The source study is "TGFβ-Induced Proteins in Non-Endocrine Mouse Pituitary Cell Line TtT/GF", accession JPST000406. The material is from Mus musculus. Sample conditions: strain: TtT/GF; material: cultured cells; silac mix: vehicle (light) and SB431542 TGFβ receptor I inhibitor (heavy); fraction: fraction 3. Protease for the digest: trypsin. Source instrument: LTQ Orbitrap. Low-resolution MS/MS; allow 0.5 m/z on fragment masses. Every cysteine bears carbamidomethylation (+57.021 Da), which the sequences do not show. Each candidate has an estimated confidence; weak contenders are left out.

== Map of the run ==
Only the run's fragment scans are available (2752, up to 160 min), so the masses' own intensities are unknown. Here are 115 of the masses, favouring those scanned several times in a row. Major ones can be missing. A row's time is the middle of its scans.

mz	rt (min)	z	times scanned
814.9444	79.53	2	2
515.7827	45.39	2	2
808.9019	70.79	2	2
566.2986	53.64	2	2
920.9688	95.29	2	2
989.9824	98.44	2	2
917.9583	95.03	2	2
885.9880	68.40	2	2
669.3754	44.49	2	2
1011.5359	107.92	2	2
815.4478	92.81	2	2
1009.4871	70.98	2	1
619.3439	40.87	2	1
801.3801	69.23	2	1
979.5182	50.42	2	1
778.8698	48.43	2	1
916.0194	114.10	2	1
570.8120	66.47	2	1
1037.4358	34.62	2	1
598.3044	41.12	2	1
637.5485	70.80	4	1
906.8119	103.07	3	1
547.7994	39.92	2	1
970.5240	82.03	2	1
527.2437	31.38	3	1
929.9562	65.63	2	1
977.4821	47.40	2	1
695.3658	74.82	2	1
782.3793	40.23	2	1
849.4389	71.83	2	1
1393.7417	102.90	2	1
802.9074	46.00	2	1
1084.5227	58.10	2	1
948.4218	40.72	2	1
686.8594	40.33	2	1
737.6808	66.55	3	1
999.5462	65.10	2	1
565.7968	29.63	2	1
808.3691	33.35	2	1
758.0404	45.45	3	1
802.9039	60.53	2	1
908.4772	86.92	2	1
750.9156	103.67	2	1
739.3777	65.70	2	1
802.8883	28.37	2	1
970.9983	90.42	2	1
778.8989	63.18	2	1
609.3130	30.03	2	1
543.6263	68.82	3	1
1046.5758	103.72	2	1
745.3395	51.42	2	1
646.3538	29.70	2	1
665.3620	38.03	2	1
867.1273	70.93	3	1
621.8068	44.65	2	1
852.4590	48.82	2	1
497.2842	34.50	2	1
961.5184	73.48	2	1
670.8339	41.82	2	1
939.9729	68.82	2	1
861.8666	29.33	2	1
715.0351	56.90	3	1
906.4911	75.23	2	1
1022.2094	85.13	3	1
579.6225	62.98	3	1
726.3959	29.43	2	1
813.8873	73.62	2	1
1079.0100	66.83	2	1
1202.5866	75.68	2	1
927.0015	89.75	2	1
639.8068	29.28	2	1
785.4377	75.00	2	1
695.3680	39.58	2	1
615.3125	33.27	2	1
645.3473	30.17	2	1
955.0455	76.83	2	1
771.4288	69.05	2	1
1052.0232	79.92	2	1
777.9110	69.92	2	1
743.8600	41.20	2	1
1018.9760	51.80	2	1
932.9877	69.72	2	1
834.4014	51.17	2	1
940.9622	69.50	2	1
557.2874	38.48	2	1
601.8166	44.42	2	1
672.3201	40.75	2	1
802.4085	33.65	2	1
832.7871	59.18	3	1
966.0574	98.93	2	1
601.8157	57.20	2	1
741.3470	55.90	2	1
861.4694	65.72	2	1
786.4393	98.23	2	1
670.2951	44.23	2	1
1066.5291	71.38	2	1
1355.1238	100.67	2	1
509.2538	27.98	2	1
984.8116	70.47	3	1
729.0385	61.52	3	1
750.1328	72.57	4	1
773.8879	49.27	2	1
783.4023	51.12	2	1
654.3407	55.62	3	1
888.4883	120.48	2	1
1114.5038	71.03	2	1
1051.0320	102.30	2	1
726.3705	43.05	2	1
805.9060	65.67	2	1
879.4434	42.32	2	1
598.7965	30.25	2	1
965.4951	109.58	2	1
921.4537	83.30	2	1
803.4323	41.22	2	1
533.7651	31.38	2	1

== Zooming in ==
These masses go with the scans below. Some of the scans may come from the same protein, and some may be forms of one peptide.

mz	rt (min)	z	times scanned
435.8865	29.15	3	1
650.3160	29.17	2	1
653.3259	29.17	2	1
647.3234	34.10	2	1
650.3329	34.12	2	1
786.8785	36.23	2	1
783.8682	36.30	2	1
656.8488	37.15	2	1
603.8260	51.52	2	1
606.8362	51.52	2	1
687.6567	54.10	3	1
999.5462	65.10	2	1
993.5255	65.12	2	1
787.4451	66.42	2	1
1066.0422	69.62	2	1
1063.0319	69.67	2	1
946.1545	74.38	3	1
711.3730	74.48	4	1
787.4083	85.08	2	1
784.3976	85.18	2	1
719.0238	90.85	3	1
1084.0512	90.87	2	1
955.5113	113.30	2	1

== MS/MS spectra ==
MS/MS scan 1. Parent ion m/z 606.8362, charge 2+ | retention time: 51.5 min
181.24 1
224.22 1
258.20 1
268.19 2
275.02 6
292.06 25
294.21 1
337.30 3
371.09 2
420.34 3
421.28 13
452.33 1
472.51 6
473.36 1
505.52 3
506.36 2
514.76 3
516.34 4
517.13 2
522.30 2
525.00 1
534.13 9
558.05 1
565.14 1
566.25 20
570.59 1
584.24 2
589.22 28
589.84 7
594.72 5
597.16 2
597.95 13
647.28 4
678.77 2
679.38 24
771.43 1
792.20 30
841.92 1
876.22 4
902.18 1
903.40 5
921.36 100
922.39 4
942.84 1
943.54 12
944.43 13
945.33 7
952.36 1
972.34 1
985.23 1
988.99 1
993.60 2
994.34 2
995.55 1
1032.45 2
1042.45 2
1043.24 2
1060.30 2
Peptide candidates:
- YQELINDIAK(+6.02) (very high)
From: Ras GTPase-activating-like protein IQGAP1 (Iqgap1, Q9JKF1)
Marked peaks:
- 275.02: b2-NH3
- 292.06: b2
- 337.30: y3
- 421.28: b3
- 534.13: b4
- 566.25: y5
- 597.95: precursor-H2O 2+
- 647.28: b5
- 679.38: y6
- 792.20: y7
- 876.22: b7
- 903.40: y8-H2O
- 921.36: y8
- 922.39: y8 13C

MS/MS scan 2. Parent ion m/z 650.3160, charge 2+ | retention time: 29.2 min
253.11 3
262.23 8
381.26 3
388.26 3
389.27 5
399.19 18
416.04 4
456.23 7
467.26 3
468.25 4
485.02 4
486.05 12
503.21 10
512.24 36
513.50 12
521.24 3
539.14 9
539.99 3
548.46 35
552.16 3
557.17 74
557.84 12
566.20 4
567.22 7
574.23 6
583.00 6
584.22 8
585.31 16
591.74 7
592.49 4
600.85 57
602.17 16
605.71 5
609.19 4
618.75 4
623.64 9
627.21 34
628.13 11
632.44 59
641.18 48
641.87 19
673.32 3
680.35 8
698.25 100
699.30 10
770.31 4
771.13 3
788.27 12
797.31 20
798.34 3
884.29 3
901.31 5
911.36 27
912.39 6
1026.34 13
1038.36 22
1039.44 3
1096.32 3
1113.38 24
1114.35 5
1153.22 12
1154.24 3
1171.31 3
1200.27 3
Peptide candidates:
- VSSDNVADLHDK (very high)
From: Proteasome subunit beta type-5 (Psmb5, O55234)
Marked peaks:
- 399.19: y3
- 456.23: y8 2+
- 485.02: b5-H2O
- 486.05: b5-NH3
- 503.21: b5
- 512.24: y4
- 557.17: y10 2+
- 574.23: a6
- 584.22: b6-H2O
- 600.85: y11 2+
- 602.17: b6
- 609.19: y5-H2O
- 627.21: y5
- 628.13: y5 13C
- 641.18: precursor-H2O 2+
- 673.32: b7
- 698.25: y6
- 699.30: y6 13C
- 770.31: b8-H2O
- 788.27: b8
- 797.31: y7
- 798.34: y7 13C
- 884.29: b9-NH3
- 901.31: b9
- 911.36: y8
- 912.39: y8 13C
- 1026.34: y9
- 1038.36: b10
- 1039.44: b10 13C
- 1096.32: y10-NH3
- 1113.38: y10
- 1114.35: y10 13C

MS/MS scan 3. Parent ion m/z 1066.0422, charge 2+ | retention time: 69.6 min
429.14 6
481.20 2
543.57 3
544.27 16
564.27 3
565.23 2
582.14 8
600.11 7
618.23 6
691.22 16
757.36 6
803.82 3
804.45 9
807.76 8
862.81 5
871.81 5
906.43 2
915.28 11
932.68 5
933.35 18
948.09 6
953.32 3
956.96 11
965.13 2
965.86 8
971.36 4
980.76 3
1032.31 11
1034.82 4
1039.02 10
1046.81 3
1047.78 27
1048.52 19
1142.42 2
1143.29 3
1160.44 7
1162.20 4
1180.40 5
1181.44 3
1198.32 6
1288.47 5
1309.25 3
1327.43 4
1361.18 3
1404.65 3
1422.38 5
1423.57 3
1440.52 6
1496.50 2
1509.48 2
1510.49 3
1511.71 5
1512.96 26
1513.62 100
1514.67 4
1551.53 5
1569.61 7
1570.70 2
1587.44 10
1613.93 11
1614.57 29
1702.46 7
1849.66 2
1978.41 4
Peptide candidates:
- LSTSQTPQQQVELFDFEK(+6.02) (very high)
From: Carnitine O-palmitoyltransferase 1, liver isoform (Cpt1a, P97742)
Marked peaks:
- 429.14: y3
- 544.27: y4
- 600.11: b6-H2O
- 618.23: b6
- 691.22: y5
- 757.36: y12 2+
- 804.45: y6
- 807.76: y13 2+
- 871.81: y14 2+
- 915.28: y7-H2O or y15 2+
- 933.35: y7
- 953.32: b9-H2O
- 956.96: y16-H2O 2+
- 965.86: y16 2+
- 971.36: b9
- 1032.31: y8
- 1142.42: y9-H2O
- 1143.29: y9-NH3
- 1160.44: y9
- 1180.40: b11-H2O
- 1198.32: b11
- 1288.47: y10
- 1327.43: b12
- 1440.52: b13
- 1496.50: y12-NH3
- 1513.62: y12
- 1514.67: y12 13C
- 1569.61: b14-H2O
- 1587.44: b14
- 1614.57: y13
- 1849.66: b16

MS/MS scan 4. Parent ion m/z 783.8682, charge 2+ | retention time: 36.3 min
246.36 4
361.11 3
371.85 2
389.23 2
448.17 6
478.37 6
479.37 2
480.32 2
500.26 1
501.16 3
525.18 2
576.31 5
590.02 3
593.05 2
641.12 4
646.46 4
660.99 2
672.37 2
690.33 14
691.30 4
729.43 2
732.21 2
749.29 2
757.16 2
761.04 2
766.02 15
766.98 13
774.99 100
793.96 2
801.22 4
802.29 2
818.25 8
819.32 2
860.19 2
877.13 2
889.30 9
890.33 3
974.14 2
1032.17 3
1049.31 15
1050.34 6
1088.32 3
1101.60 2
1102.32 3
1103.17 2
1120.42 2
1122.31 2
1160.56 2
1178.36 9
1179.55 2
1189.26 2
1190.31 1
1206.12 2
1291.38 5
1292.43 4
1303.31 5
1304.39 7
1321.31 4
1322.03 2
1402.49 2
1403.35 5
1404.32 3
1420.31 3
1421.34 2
Peptide candidates:
- QFLECAQNQSDVK (very high)
From: Coiled-coil-helix-coiled-coil-helix domain-containing protein 2 (Chchd2, Q9D1L0)
Marked peaks:
- 389.23: b3
- 448.17: y4
- 501.16: b4-NH3
- 576.31: y5
- 646.46: y11 2+
- 690.33: y6
- 691.30: y6 13C
- 749.29: b6
- 774.99: precursor-H2O 2+
- 801.22: y7-NH3
- 802.29: y7-NH3 13C
- 818.25: y7
- 819.32: y7 13C
- 860.19: b7-NH3
- 877.13: b7
- 889.30: y8
- 890.33: y8 13C
- 1032.17: y9-NH3
- 1049.31: y9
- 1050.34: y9 13C
- 1102.32: b9-NH3
- 1103.17: b9-NH3 13C
- 1178.36: y10
- 1179.55: y10 13C
- 1189.26: b10-NH3
- 1190.31: b10-NH3 13C
- 1291.38: y11
- 1292.43: y11 13C
- 1303.31: b11-H2O
- 1304.39: b11-NH3
- 1321.31: b11
- 1402.49: b12-H2O
- 1403.35: b12-NH3
- 1404.32: b12-NH3 13C

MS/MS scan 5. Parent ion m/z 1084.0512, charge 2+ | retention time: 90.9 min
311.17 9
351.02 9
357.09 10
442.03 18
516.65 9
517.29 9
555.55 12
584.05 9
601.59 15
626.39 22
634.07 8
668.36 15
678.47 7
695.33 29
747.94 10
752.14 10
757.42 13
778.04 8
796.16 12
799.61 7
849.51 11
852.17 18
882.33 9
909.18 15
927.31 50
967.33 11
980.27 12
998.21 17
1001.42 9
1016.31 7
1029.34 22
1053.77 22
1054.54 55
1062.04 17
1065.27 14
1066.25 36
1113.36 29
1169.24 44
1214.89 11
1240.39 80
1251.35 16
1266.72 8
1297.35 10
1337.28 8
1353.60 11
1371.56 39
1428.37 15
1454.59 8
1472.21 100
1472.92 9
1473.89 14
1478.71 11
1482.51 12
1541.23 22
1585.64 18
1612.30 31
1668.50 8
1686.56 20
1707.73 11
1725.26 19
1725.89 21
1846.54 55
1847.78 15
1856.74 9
Peptide candidates:
- K(+6.02)ADCTITMADSDLLALMTGK(+6.02) (very high)
From: Sterol carrier protein 2 (Scp2, P32020)
Marked peaks:
- 311.17: y3
- 442.03: y4
- 626.39: y6
- 695.33: b6
- 778.04: b7-H2O
- 796.16: b7
- 852.17: y8
- 909.18: b8-H2O
- 927.31: b8
- 967.33: y9
- 980.27: b9-H2O
- 998.21: b9
- 1054.54: y10
- 1113.36: b10
- 1169.24: y11
- 1240.39: y12
- 1297.35: b12-H2O
- 1371.56: y13
- 1428.37: b13
- 1454.59: y14-H2O
- 1585.64: y15
- 1612.30: b15
- 1686.56: y16
- 1707.73: b16-H2O
- 1725.89: b16
- 1846.54: y17
- 1856.74: b17

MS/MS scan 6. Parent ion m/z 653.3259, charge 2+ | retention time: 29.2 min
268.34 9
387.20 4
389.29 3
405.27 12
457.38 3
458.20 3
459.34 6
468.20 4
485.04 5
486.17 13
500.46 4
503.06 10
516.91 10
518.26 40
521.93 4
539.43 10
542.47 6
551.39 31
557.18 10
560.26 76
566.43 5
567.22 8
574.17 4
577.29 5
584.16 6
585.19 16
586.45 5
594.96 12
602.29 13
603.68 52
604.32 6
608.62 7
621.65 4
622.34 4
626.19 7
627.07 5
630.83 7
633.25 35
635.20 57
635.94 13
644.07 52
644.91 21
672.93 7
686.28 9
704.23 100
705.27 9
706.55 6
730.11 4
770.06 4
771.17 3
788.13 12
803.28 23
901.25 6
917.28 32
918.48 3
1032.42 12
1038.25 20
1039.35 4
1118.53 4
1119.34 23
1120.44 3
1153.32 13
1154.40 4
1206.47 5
Compared with scan 2, the neutral mass is about 6.02 Da heavier. Recurring here: scan 2's b5, b6, b8, b9 and b10. Shifted by that mass: scan 2's y3 to 405.27, y4 to 518.26, y5 to 633.25, y6 to 704.23, y7 to 803.28.
Peptide candidates:
- VSSDNVADLHDK(+6.02) (very high)
From: Proteasome subunit beta type-5 (Psmb5, O55234)
Marked peaks:
- 387.20: y3-H2O
- 405.27: y3
- 459.34: y8 2+
- 485.04: b5-H2O
- 486.17: b5-NH3
- 503.06: b5
- 516.91: y9 2+
- 518.26: y4
- 560.26: y10 2+
- 574.17: a6
- 584.16: b6-H2O
- 585.19: b6-NH3
- 602.29: b6
- 603.68: y11 2+
- 633.25: y5
- 644.07: precursor-H2O 2+
- 686.28: y6-H2O
- 704.23: y6
- 705.27: y6 13C
- 770.06: b8-H2O
- 788.13: b8
- 803.28: y7
- 901.25: b9
- 917.28: y8
- 918.48: y8 13C
- 1032.42: y9
- 1038.25: b10
- 1039.35: b10 13C
- 1119.34: y10
- 1120.44: y10 13C
- 1153.32: b11
- 1154.40: b11 13C
- 1206.47: y11

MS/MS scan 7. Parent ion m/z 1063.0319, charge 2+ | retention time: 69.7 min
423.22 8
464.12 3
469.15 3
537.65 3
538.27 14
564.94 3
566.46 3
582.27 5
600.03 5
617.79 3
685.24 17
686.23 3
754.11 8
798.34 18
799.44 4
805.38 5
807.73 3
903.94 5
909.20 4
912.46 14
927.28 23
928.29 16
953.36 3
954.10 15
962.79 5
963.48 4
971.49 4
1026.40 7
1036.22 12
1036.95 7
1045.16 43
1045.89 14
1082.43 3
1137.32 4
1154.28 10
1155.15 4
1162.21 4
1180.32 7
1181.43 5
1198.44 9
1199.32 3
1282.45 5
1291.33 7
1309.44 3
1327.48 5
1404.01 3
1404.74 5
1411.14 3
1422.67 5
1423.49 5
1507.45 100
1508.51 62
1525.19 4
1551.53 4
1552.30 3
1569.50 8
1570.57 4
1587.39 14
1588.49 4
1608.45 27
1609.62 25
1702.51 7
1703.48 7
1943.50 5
Compared with scan 3, the neutral mass is about 6.02 Da lighter. Recurring here: that scan's b9, b11, b12 and b14. Shifted by that mass: scan 3's y3 to 423.22, y4 to 538.27, y5 to 685.24, y6 to 798.34, y7 to 927.28.
Peptide candidates:
- LSTSQTPQQQVELFDFEK (very high)
From: Carnitine O-palmitoyltransferase 1, liver isoform (Cpt1a, P97742)
Marked peaks:
- 423.22: y3
- 538.27: y4
- 600.03: b6-H2O
- 685.24: y5
- 686.23: y5 13C
- 754.11: y12 2+
- 798.34: y6
- 799.44: y6 13C
- 909.20: y7-H2O
- 912.46: y15 2+
- 927.28: y7
- 928.29: y7 13C
- 953.36: b9-H2O
- 954.10: y16-H2O 2+ or b9-NH3
- 962.79: y16 2+
- 971.49: b9
- 1026.40: y8
- 1082.43: b10-NH3
- 1137.32: y9-NH3
- 1154.28: y9
- 1155.15: y9 13C
- 1180.32: b11-H2O
- 1198.44: b11
- 1199.32: b11 13C
- 1282.45: y10
- 1309.44: b12-H2O
- 1327.48: b12
- 1422.67: b13-H2O
- 1507.45: y12
- 1508.51: y12 13C
- 1569.50: b14-H2O
- 1587.39: b14
- 1588.49: b14 13C
- 1608.45: y13
- 1609.62: y13 13C
- 1702.51: b15
- 1703.48: b15 13C

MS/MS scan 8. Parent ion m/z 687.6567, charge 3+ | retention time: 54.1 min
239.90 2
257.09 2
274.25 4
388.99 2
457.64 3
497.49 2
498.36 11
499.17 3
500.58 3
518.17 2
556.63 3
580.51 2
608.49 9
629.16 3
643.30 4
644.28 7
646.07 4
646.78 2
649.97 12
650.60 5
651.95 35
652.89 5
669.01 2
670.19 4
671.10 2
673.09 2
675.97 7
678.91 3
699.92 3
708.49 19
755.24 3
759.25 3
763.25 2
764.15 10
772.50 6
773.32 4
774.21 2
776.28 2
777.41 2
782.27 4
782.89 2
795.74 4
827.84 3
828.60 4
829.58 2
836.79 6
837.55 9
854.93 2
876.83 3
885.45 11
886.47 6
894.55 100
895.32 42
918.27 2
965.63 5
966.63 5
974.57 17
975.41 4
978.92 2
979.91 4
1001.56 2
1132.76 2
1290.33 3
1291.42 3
Peptide candidates:
- LCDEQLSSQSHYDFGLR(+6.02) (very high)
From: Cytoplasmic dynein 1 heavy chain 1 (Dync1h1, Q9JHU4)
Marked peaks:
- 274.25: b2
- 498.36: y4
- 499.17: y4 13C
- 518.17: b4
- 608.49: y10 2+
- 629.16: b5-NH3
- 646.07: b5
- 649.97: y16 3+
- 651.95: y11 2+
- 708.49: y12 2+
- 759.25: b6
- 772.50: y13 2+
- 782.27: b13 2+
- 885.45: y15-H2O 2+
- 894.55: y15 2+
- 974.57: y16 2+

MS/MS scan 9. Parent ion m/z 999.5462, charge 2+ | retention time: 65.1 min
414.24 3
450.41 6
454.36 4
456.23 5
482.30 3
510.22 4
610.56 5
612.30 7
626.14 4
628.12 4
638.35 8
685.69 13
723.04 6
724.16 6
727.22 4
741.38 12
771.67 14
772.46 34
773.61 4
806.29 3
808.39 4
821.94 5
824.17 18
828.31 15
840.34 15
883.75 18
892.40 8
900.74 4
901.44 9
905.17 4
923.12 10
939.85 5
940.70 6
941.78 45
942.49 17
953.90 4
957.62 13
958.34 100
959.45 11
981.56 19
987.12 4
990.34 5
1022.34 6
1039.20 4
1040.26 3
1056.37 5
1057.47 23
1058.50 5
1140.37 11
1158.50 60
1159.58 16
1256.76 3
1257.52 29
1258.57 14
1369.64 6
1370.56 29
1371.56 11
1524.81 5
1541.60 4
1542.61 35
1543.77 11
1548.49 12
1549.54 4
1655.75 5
Peptide candidates:
- DVQIGDIVTVGECR(+6.02)PLSK(+6.02) (very high)
From: Small ribosomal subunit protein uS17 (Rps11, P62281)
Marked peaks:
- 450.41: y4
- 456.23: b4
- 612.30: y5
- 628.12: b6
- 685.69: y12 2+
- 724.16: b7-NH3
- 741.38: b7
- 771.67: y14 2+
- 772.46: y6
- 773.61: y6 13C
- 828.31: y15 2+
- 840.34: b8
- 892.40: y16 2+
- 901.44: y7
- 941.78: y17 2+
- 958.34: y8
- 959.45: y8 13C
- 990.34: precursor-H2O 2+
- 1022.34: b10-H2O
- 1057.47: y9
- 1058.50: y9 13C
- 1140.37: y10-H2O
- 1158.50: y10
- 1159.58: y10 13C
- 1257.52: y11
- 1258.57: y11 13C
- 1369.64: b13-NH3
- 1370.56: y12
- 1371.56: y12 13C
- 1524.81: y14-H2O
- 1542.61: y14
- 1543.77: y14 13C
- 1548.49: b14
- 1549.54: b14 13C
- 1655.75: y15

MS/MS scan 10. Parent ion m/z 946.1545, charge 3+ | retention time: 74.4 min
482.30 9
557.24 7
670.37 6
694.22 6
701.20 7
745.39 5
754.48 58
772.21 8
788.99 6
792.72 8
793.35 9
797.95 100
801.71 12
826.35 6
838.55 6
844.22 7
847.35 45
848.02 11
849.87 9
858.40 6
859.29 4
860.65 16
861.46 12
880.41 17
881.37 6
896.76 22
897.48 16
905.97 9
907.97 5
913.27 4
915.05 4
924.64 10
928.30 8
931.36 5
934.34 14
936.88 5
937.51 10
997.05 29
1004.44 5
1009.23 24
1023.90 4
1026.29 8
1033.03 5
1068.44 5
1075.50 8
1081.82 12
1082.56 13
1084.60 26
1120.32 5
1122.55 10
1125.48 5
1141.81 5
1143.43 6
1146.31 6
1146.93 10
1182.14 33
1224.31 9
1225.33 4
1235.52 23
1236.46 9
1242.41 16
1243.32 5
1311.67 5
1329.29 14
Peptide candidates:
- TATSLAEGLSLVVSPDSIHSVAPENEGR (high)
From: Transmembrane protein 43 (Tmem43, Q9DBS1)
Marked peaks:
- 701.20: y6
- 754.48: y14 2+
- 797.95: y15 2+
- 847.35: y16 2+
- 896.76: y17 2+
- 997.05: y19 2+
- 1033.03: b21 2+
- 1143.43: b12
- 1146.93: y22 2+
- 1311.67: b14-H2O

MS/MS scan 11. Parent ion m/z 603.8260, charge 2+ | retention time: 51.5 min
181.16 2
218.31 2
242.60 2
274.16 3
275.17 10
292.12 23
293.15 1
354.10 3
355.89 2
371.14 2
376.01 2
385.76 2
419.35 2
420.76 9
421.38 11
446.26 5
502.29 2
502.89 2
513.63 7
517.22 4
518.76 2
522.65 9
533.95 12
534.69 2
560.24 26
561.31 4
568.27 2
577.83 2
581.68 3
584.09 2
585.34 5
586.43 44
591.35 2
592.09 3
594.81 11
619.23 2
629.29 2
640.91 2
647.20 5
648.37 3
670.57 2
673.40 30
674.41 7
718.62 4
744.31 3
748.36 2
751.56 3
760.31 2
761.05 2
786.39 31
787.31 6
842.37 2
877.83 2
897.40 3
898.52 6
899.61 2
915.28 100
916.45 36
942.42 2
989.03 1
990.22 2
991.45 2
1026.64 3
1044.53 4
Relative to scan 1, the neutral mass is about 6.02 Da lighter. The peaks in common include that scan's b2, b3, b4 and b5. Moved by the same mass: that scan's y5 to 560.24, y6 to 673.40, y7 to 786.39, y8 to 915.28.
Peptide candidates:
- YQELINDIAK (very high)
From: Ras GTPase-activating-like protein IQGAP1 (Iqgap1, Q9JKF1)
Marked peaks:
- 274.16: b2-H2O
- 275.17: b2-NH3
- 292.12: b2
- 421.38: b3
- 446.26: y4
- 517.22: b4-NH3
- 522.65: y9 2+
- 533.95: b4
- 560.24: y5
- 561.31: y5 13C
- 594.81: precursor-H2O 2+
- 619.23: a5
- 647.20: b5
- 673.40: y6
- 674.41: y6 13C
- 744.31: b6-NH3
- 786.39: y7
- 787.31: y7 13C
- 897.40: y8-H2O
- 898.52: y8-NH3
- 899.61: y8-NH3 13C
- 915.28: y8
- 916.45: y8 13C

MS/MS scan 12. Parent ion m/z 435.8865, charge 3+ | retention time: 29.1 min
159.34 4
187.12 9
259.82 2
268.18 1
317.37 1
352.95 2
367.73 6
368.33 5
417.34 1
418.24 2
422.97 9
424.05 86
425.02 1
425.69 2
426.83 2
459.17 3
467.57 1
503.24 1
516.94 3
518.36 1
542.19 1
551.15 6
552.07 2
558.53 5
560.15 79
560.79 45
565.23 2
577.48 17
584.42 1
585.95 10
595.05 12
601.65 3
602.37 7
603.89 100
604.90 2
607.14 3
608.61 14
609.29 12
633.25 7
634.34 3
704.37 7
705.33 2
The same neutral mass as scan 6, in a different charge state and at about the same time. Shared peaks include that scan's b6, y5, y6, y8 2+, y9 2+, y10 2+ and y11 2+.
Peptide candidates:
- VSSDNVADLHDK(+6.02) (very high)
From: Proteasome subunit beta type-5 (Psmb5, O55234)
Marked peaks:
- 187.12: b2
- 259.82: y4 2+
- 459.17: y8 2+
- 516.94: y9 2+
- 560.15: y10 2+
- 577.48: b11 2+
- 595.05: y11-H2O 2+
- 602.37: b6
- 603.89: y11 2+
- 633.25: y5
- 634.34: y5 13C
- 704.37: y6
- 705.33: y6 13C

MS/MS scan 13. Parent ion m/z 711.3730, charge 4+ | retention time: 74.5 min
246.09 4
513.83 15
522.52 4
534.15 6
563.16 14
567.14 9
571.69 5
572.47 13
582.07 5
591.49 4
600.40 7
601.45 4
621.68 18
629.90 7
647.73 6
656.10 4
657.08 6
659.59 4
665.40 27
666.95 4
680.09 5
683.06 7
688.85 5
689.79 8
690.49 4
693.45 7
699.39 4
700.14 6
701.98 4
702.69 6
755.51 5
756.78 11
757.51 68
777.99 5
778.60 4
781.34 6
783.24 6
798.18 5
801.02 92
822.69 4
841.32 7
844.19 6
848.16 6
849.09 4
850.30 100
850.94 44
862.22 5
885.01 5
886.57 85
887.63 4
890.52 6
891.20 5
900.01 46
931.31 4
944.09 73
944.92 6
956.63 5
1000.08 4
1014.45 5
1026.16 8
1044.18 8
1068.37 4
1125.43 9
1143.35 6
Against scan 10, this peptide measures about 6.02 Da heavier. Shifted by that mass, divided by the ion's charge: scan 10's y14 2+ to 757.51, y15 2+ to 801.02, y16 2+ to 850.30, y17 2+ to 900.01, y19 2+ to 1000.08.
Peptide candidates:
- TATSLAEGLSLVVSPDSIHSVAPENEGR(+6.02) (high)
From: Transmembrane protein 43 (Tmem43, Q9DBS1)
Marked peaks:
- 246.09: a3
- 572.47: b12 2+
- 665.40: b14 2+
- 757.51: y14 2+
- 801.02: y15 2+
- 850.30: y16 2+
- 900.01: y17 2+
- 956.63: y18 2+
- 1000.08: y19 2+
- 1125.43: b12-H2O

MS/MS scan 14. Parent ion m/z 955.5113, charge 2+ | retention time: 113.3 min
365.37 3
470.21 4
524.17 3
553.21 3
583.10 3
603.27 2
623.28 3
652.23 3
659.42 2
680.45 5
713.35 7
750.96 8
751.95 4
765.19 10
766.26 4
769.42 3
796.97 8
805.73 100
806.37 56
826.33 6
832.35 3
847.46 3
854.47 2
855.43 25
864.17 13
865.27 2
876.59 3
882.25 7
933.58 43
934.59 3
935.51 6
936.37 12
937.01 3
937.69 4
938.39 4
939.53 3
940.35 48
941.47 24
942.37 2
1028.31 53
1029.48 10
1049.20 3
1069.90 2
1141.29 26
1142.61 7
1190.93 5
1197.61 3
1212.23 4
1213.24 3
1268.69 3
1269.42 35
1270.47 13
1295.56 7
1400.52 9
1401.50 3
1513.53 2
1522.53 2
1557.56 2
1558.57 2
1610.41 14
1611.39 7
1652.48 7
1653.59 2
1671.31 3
Peptide candidates:
- VTVPLMGAISDLCEALSK(+6.02) (very high)
From: Ubiquitin carboxyl-terminal hydrolase 4 (Usp4, P35123)
Marked peaks:
- 553.21: y5
- 623.28: b6-H2O
- 713.35: y6
- 769.42: b8
- 805.73: y15 2+
- 826.33: y7
- 855.43: y16 2+
- 864.17: b9-H2O
- 865.27: b9-H2O 13C
- 882.25: b9
- 1028.31: y9
- 1029.48: y9 13C
- 1141.29: y10
- 1197.61: b12
- 1269.42: y12
- 1270.47: y12 13C
- 1400.52: y13
- 1401.50: y13 13C
- 1513.53: y14
- 1557.56: b15
- 1558.57: b15 13C
- 1610.41: y15
- 1611.39: y15 13C

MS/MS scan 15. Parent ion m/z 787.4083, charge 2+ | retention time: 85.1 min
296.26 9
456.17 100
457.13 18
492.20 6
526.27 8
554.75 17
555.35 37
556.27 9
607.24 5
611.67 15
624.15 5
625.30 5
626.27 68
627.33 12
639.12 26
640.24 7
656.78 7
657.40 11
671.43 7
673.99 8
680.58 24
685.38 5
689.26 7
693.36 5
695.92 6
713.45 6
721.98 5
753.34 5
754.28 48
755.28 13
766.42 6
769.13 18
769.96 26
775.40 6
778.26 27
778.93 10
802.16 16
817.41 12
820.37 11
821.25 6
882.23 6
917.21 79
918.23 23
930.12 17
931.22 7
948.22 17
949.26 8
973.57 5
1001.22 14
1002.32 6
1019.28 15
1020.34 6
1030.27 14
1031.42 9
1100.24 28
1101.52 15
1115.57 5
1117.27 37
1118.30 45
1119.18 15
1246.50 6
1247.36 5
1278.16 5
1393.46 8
Peptide candidates:
- LTLESLYQAVCDR(+6.02) (very high)
From: Ubiquitin carboxyl-terminal hydrolase 4 (Usp4, P35123)
Marked peaks:
- 456.17: y3
- 526.27: b5-H2O
- 555.35: y4
- 556.27: y4 13C
- 626.27: y5
- 627.33: y5 13C
- 639.12: b6-H2O
- 640.24: b6-H2O 13C
- 657.40: b6
- 680.58: y11 2+
- 754.28: y6
- 755.28: y6 13C
- 778.26: precursor-H2O 2+
- 802.16: b7-H2O
- 820.37: b7
- 821.25: b7 13C
- 917.21: y7
- 918.23: y7 13C
- 948.22: b8
- 949.26: b8 13C
- 1001.22: b9-H2O
- 1019.28: b9
- 1020.34: b9 13C
- 1030.27: y8
- 1031.42: y8 13C
- 1100.24: y9-NH3 or b10-H2O
- 1101.52: b10-NH3
- 1117.27: y9
- 1118.30: b10
- 1119.18: b10 13C
- 1246.50: y10
- 1247.36: y10 13C
- 1393.46: b12

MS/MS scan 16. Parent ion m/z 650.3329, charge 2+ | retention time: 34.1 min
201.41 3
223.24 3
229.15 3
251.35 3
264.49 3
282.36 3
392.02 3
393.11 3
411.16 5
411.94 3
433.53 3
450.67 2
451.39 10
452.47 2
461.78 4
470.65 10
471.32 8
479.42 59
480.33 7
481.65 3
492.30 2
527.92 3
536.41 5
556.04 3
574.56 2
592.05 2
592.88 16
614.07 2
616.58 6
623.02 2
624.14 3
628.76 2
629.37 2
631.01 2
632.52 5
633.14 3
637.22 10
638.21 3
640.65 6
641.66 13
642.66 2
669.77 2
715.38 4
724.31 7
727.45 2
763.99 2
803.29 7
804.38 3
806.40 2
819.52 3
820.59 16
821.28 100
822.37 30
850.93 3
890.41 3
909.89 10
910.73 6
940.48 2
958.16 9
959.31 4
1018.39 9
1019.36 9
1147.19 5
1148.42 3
Peptide candidates:
- DLLHPSPEEEK(+6.02) (very high)
From: Small ribosomal subunit protein eS27 (Rps27, Q6ZWU9)
Marked peaks:
- 229.15: b2
- 411.16: y3
- 470.65: y8-H2O 2+
- 479.42: y8 2+ or b4
- 592.88: y10 2+
- 637.22: y5
- 638.21: y5 13C
- 724.31: y6
- 803.29: y7-H2O
- 821.28: y7
- 822.37: y7 13C
- 1018.39: b9

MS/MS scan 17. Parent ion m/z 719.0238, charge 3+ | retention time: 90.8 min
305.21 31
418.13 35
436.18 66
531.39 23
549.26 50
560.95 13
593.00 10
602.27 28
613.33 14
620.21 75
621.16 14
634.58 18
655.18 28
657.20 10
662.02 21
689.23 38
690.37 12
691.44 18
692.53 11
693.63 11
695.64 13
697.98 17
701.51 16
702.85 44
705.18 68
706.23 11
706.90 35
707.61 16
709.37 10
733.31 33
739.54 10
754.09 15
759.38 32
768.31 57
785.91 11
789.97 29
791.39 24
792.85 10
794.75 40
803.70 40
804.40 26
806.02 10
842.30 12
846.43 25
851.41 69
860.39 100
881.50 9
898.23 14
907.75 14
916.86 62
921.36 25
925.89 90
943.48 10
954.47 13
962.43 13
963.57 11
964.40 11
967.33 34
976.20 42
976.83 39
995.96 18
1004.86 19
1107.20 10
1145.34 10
Peptide candidates:
- KADCTITMADSDLLALMTGK (very high)
From: Sterol carrier protein 2 (Scp2, P32020)
Marked peaks:
- 305.21: y3
- 436.18: y4
- 549.26: y5
- 602.27: y6-H2O
- 620.21: y6
- 621.16: y6 13C
- 655.18: b12 2+
- 689.23: b6
- 690.37: b6 13C
- 702.85: b13-H2O 2+
- 733.31: y7
- 759.38: b14-H2O 2+
- 768.31: b14 2+
- 794.75: b15-H2O 2+
- 803.70: b15 2+
- 846.43: y8
- 851.41: b16-H2O 2+
- 860.39: b16 2+
- 916.86: b17-H2O 2+
- 921.36: b8
- 925.89: b17 2+
- 943.48: y9-H2O
- 967.33: b18-H2O 2+
- 976.20: b18 2+
- 995.96: b19-H2O 2+
- 1004.86: b19 2+ or y19-H2O 2+

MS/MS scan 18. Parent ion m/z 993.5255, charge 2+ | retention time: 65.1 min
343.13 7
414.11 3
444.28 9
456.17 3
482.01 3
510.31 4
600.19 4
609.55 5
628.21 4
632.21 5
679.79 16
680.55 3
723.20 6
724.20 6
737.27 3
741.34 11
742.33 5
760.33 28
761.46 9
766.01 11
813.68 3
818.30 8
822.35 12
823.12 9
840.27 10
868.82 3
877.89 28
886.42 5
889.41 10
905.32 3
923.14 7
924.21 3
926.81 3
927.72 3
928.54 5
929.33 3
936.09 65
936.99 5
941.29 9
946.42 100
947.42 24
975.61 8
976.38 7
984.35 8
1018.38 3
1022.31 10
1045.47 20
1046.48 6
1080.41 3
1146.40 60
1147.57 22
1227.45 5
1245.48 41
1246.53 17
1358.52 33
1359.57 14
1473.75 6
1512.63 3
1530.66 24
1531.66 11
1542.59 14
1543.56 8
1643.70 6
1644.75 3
Against scan 9, the neutral mass is about 12.04 Da lighter. Shared peaks include scan 9's b4, b6, b7 and b8. Shifted by that mass: scan 9's y6 to 760.33, y7 to 889.41, y8 to 946.42, y9 to 1045.47, y10 to 1146.40.
Peptide candidates:
- DVQIGDIVTVGECRPLSK (very high)
From: Small ribosomal subunit protein uS17 (Rps11, P62281)
Marked peaks:
- 343.13: b3
- 444.28: y4
- 456.17: b4
- 628.21: b6
- 679.79: y12 2+
- 723.20: b7-H2O
- 737.27: y13 2+
- 741.34: b7
- 760.33: y6
- 761.46: y6 13C
- 766.01: y14 2+
- 822.35: b8-H2O or y15 2+
- 840.27: b8
- 886.42: y16 2+
- 889.41: y7
- 936.09: y17 2+
- 941.29: b9
- 946.42: y8
- 947.42: y8 13C
- 984.35: precursor-H2O 2+
- 1022.31: b10-H2O
- 1045.47: y9
- 1046.48: y9 13C
- 1080.41: b11-NH3
- 1146.40: y10
- 1147.57: y10 13C
- 1227.45: y11-H2O
- 1245.48: y11
- 1246.53: y11 13C
- 1358.52: y12
- 1359.57: y12 13C
- 1473.75: y13
- 1512.63: y14-H2O
- 1530.66: y14
- 1531.66: y14 13C
- 1542.59: b14
- 1543.56: b14 13C
- 1643.70: y15
- 1644.75: y15 13C

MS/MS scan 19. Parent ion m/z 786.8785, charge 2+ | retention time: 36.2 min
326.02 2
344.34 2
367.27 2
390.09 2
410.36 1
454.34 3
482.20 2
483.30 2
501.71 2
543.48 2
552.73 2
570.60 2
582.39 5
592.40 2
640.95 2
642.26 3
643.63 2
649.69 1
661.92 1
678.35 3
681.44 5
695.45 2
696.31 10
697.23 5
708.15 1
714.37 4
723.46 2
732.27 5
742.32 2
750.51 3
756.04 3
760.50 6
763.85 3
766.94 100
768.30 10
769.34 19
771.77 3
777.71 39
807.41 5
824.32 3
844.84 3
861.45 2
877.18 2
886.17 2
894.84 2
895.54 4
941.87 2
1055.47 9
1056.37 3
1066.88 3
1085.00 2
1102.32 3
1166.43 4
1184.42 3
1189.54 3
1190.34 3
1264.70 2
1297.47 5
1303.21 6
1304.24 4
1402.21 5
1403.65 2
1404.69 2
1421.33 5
Compared with scan 4, this peptide measures about 6.02 Da heavier. Moved by the same mass: scan 4's y4 to 454.34, y5 to 582.39, y6 to 696.31, y7 to 824.32, y8 to 895.54.
Peptide candidates:
- QFLECAQNQSDVK(+6.02) (very high)
From: Coiled-coil-helix-coiled-coil-helix domain-containing protein 2 (Chchd2, Q9D1L0)
Marked peaks:
- 454.34: y4
- 582.39: y5
- 696.31: y6
- 697.23: y6 13C
- 732.27: b6-NH3
- 777.71: precursor-H2O 2+
- 807.41: y7-NH3
- 824.32: y7
- 895.54: y8
- 1055.47: y9
- 1056.37: y9 13C
- 1102.32: b9-NH3
- 1166.43: y10-H2O
- 1184.42: y10
- 1189.54: b10-NH3
- 1297.47: y11

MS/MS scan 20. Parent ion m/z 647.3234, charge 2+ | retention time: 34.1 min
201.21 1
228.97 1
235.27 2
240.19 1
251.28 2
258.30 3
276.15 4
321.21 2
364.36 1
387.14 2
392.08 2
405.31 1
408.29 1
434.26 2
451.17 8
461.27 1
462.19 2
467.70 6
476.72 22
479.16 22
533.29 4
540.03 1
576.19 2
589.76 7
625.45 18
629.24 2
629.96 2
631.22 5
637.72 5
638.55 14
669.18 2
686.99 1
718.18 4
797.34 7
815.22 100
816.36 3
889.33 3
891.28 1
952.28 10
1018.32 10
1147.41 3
Relative to scan 16, the neutral mass is about 6.02 Da lighter. The peaks in common include that scan's b2 and b9. Shifted by that mass, divided by the ion's charge: that scan's y5 to 631.22, y6 to 718.18, y7 to 815.22, y10 2+ to 589.76.
Peptide candidates:
- DLLHPSPEEEK (very high)
From: Small ribosomal subunit protein eS27 (Rps27, Q6ZWU9)
Marked peaks:
- 228.97: b2
- 276.15: y2
- 451.17: a4
- 462.19: b4-NH3
- 467.70: y8-H2O 2+
- 476.72: y8 2+
- 479.16: b4
- 533.29: y9 2+
- 576.19: b5
- 589.76: y10 2+
- 631.22: y5
- 638.55: precursor-H2O 2+
- 718.18: y6
- 797.34: y7-H2O
- 815.22: y7
- 816.36: y7 13C
- 889.33: b8
- 952.28: y8
- 1018.32: b9
- 1147.41: b10

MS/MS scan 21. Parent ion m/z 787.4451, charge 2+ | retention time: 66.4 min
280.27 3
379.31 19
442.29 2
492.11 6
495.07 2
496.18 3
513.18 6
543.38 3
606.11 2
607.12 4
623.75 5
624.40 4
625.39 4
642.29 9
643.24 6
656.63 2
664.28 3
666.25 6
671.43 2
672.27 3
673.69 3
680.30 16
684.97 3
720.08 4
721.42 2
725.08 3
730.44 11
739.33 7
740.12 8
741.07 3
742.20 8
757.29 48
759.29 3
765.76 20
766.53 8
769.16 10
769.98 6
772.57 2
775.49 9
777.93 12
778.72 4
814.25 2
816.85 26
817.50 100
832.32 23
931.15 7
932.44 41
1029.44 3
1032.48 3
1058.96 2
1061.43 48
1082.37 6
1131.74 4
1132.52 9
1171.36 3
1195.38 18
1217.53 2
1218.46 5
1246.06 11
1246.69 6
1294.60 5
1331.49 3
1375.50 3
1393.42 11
Peptide candidates:
- TLINAEDPPMIVVR(+6.02) (very high)
From: Ras GTPase-activating-like protein IQGAP1 (Iqgap1, Q9JKF1)
Marked peaks:
- 280.27: y2
- 379.31: y3
- 442.29: b4
- 492.11: y4
- 495.07: b5-H2O
- 496.18: b5-NH3
- 513.18: b5
- 623.75: y11 2+
- 625.39: b6-NH3
- 642.29: b6
- 680.30: y12 2+
- 739.33: b7-H2O
- 740.12: b7-NH3
- 741.07: b7-NH3 13C
- 757.29: b7
- 817.50: y7
- 932.44: y8
- 1061.43: y9
- 1082.37: b10
- 1132.52: y10
- 1195.38: b11
- 1246.69: y11
- 1294.60: b12
- 1393.42: b13

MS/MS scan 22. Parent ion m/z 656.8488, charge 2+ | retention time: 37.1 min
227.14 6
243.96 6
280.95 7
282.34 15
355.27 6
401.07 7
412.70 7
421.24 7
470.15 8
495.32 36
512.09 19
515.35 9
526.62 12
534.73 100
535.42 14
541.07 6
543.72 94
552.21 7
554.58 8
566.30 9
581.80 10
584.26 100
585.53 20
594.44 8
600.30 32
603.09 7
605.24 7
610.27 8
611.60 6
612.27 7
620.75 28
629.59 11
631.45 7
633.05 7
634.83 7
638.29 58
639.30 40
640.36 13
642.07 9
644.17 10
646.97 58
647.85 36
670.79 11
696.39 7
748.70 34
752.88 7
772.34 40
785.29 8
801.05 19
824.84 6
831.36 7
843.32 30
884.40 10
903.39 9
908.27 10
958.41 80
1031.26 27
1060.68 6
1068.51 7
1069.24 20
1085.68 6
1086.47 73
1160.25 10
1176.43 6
Peptide candidates:
- LLQDANYNVEK(+6.02) (very high)
From: ATP-dependent clpX-like chaperone, mitochondrial (Clpx, Q9JHS4)
Marked peaks:
- 227.14: b2
- 282.34: y2
- 355.27: b3
- 470.15: b4
- 495.32: y4
- 541.07: b5
- 543.72: y9 2+
- 600.30: y10 2+
- 638.29: b6-NH3
- 772.34: y6
- 843.32: y7
- 958.41: y8
- 1031.26: b9
- 1068.51: y9-H2O
- 1086.47: y9

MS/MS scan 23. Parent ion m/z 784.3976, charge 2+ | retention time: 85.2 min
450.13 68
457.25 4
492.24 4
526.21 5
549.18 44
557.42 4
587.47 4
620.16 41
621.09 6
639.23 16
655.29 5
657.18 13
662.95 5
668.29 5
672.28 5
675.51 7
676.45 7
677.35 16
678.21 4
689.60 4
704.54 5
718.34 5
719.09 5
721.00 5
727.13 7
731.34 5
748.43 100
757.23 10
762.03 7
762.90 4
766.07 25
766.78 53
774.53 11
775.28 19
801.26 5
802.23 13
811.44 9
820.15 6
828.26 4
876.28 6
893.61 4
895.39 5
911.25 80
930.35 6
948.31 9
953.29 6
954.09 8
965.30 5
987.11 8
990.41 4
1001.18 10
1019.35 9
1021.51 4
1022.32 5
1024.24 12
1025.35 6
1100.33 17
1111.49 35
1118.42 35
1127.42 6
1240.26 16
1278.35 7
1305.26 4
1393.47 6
Against scan 15, this peptide measures about 6.02 Da lighter. The peaks in common include scan 15's b6, b7, b8, b9, b10 and b12. Shifted by that mass: that scan's y3 to 450.13, y4 to 549.18, y5 to 620.16, y6 to 748.43, y7 to 911.25.
Peptide candidates:
- LTLESLYQAVCDR (very high)
From: Ubiquitin carboxyl-terminal hydrolase 4 (Usp4, P35123)
Marked peaks:
- 450.13: y3
- 457.25: b4
- 526.21: b5-H2O
- 549.18: y4
- 620.16: y5
- 621.09: y5 13C
- 639.23: b6-H2O
- 657.18: b6
- 677.35: y11 2+
- 748.43: y6
- 775.28: precursor-H2O 2+
- 802.23: b7-H2O
- 820.15: b7
- 911.25: y7
- 930.35: b8-H2O
- 948.31: b8
- 1001.18: b9-H2O
- 1019.35: b9
- 1024.24: y8
- 1025.35: y8 13C
- 1100.33: b10-H2O
- 1111.49: y9
- 1118.42: b10
- 1240.26: y10
- 1278.35: b11
- 1393.47: b12

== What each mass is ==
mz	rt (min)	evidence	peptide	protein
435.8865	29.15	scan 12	VSSDNVADLHDK(+6.02)	Psmb5
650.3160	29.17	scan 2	VSSDNVADLHDK	Psmb5
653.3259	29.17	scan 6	VSSDNVADLHDK(+6.02)	Psmb5
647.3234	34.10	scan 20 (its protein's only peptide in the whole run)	DLLHPSPEEEK	Rps27 (rests on one peptide)
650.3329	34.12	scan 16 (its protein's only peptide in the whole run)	DLLHPSPEEEK(+6.02)	Rps27 (rests on one peptide)
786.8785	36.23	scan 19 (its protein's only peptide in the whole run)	QFLECAQNQSDVK(+6.02)	Chchd2 (rests on one peptide)
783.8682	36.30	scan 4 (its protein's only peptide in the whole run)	QFLECAQNQSDVK	Chchd2 (rests on one peptide)
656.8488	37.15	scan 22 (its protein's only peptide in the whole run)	LLQDANYNVEK(+6.02)	Clpx (rests on one peptide)
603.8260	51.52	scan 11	YQELINDIAK	Iqgap1
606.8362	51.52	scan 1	YQELINDIAK(+6.02)	Iqgap1
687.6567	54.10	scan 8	LCDEQLSSQSHYDFGLR(+6.02)	Dync1h1
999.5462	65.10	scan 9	DVQIGDIVTVGECR(+6.02)PLSK(+6.02)	Rps11
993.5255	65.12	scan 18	DVQIGDIVTVGECRPLSK	Rps11
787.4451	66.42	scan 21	TLINAEDPPMIVVR(+6.02)	Iqgap1
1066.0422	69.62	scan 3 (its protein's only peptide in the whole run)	LSTSQTPQQQVELFDFEK(+6.02)	Cpt1a (rests on one peptide)
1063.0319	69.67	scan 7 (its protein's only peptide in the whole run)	LSTSQTPQQQVELFDFEK	Cpt1a (rests on one peptide)
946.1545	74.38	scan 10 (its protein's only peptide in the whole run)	TATSLAEGLSLVVSPDSIHSVAPENEGR	Tmem43 (rests on one peptide)
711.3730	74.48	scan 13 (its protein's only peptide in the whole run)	TATSLAEGLSLVVSPDSIHSVAPENEGR(+6.02)	Tmem43 (rests on one peptide)
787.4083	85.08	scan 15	LTLESLYQAVCDR(+6.02)	Usp4
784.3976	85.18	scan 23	LTLESLYQAVCDR	Usp4
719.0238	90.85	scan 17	KADCTITMADSDLLALMTGK	Scp2
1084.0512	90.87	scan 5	K(+6.02)ADCTITMADSDLLALMTGK(+6.02)	Scp2
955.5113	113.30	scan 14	VTVPLMGAISDLCEALSK(+6.02)	Usp4

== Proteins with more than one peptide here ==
- Scans 1, 11 and 21: 2 peptides of Ras GTPase-activating-like protein IQGAP1 (Iqgap1, Q9JKF1). These scans cover residues 857-870 and 1478-1487 of its 1657 residues.
- Scans 14, 15 and 23: 2 peptides of Ubiquitin carboxyl-terminal hydrolase 4 (Usp4, P35123). These scans cover residues 507-524 and 614-626 of its 962 residues.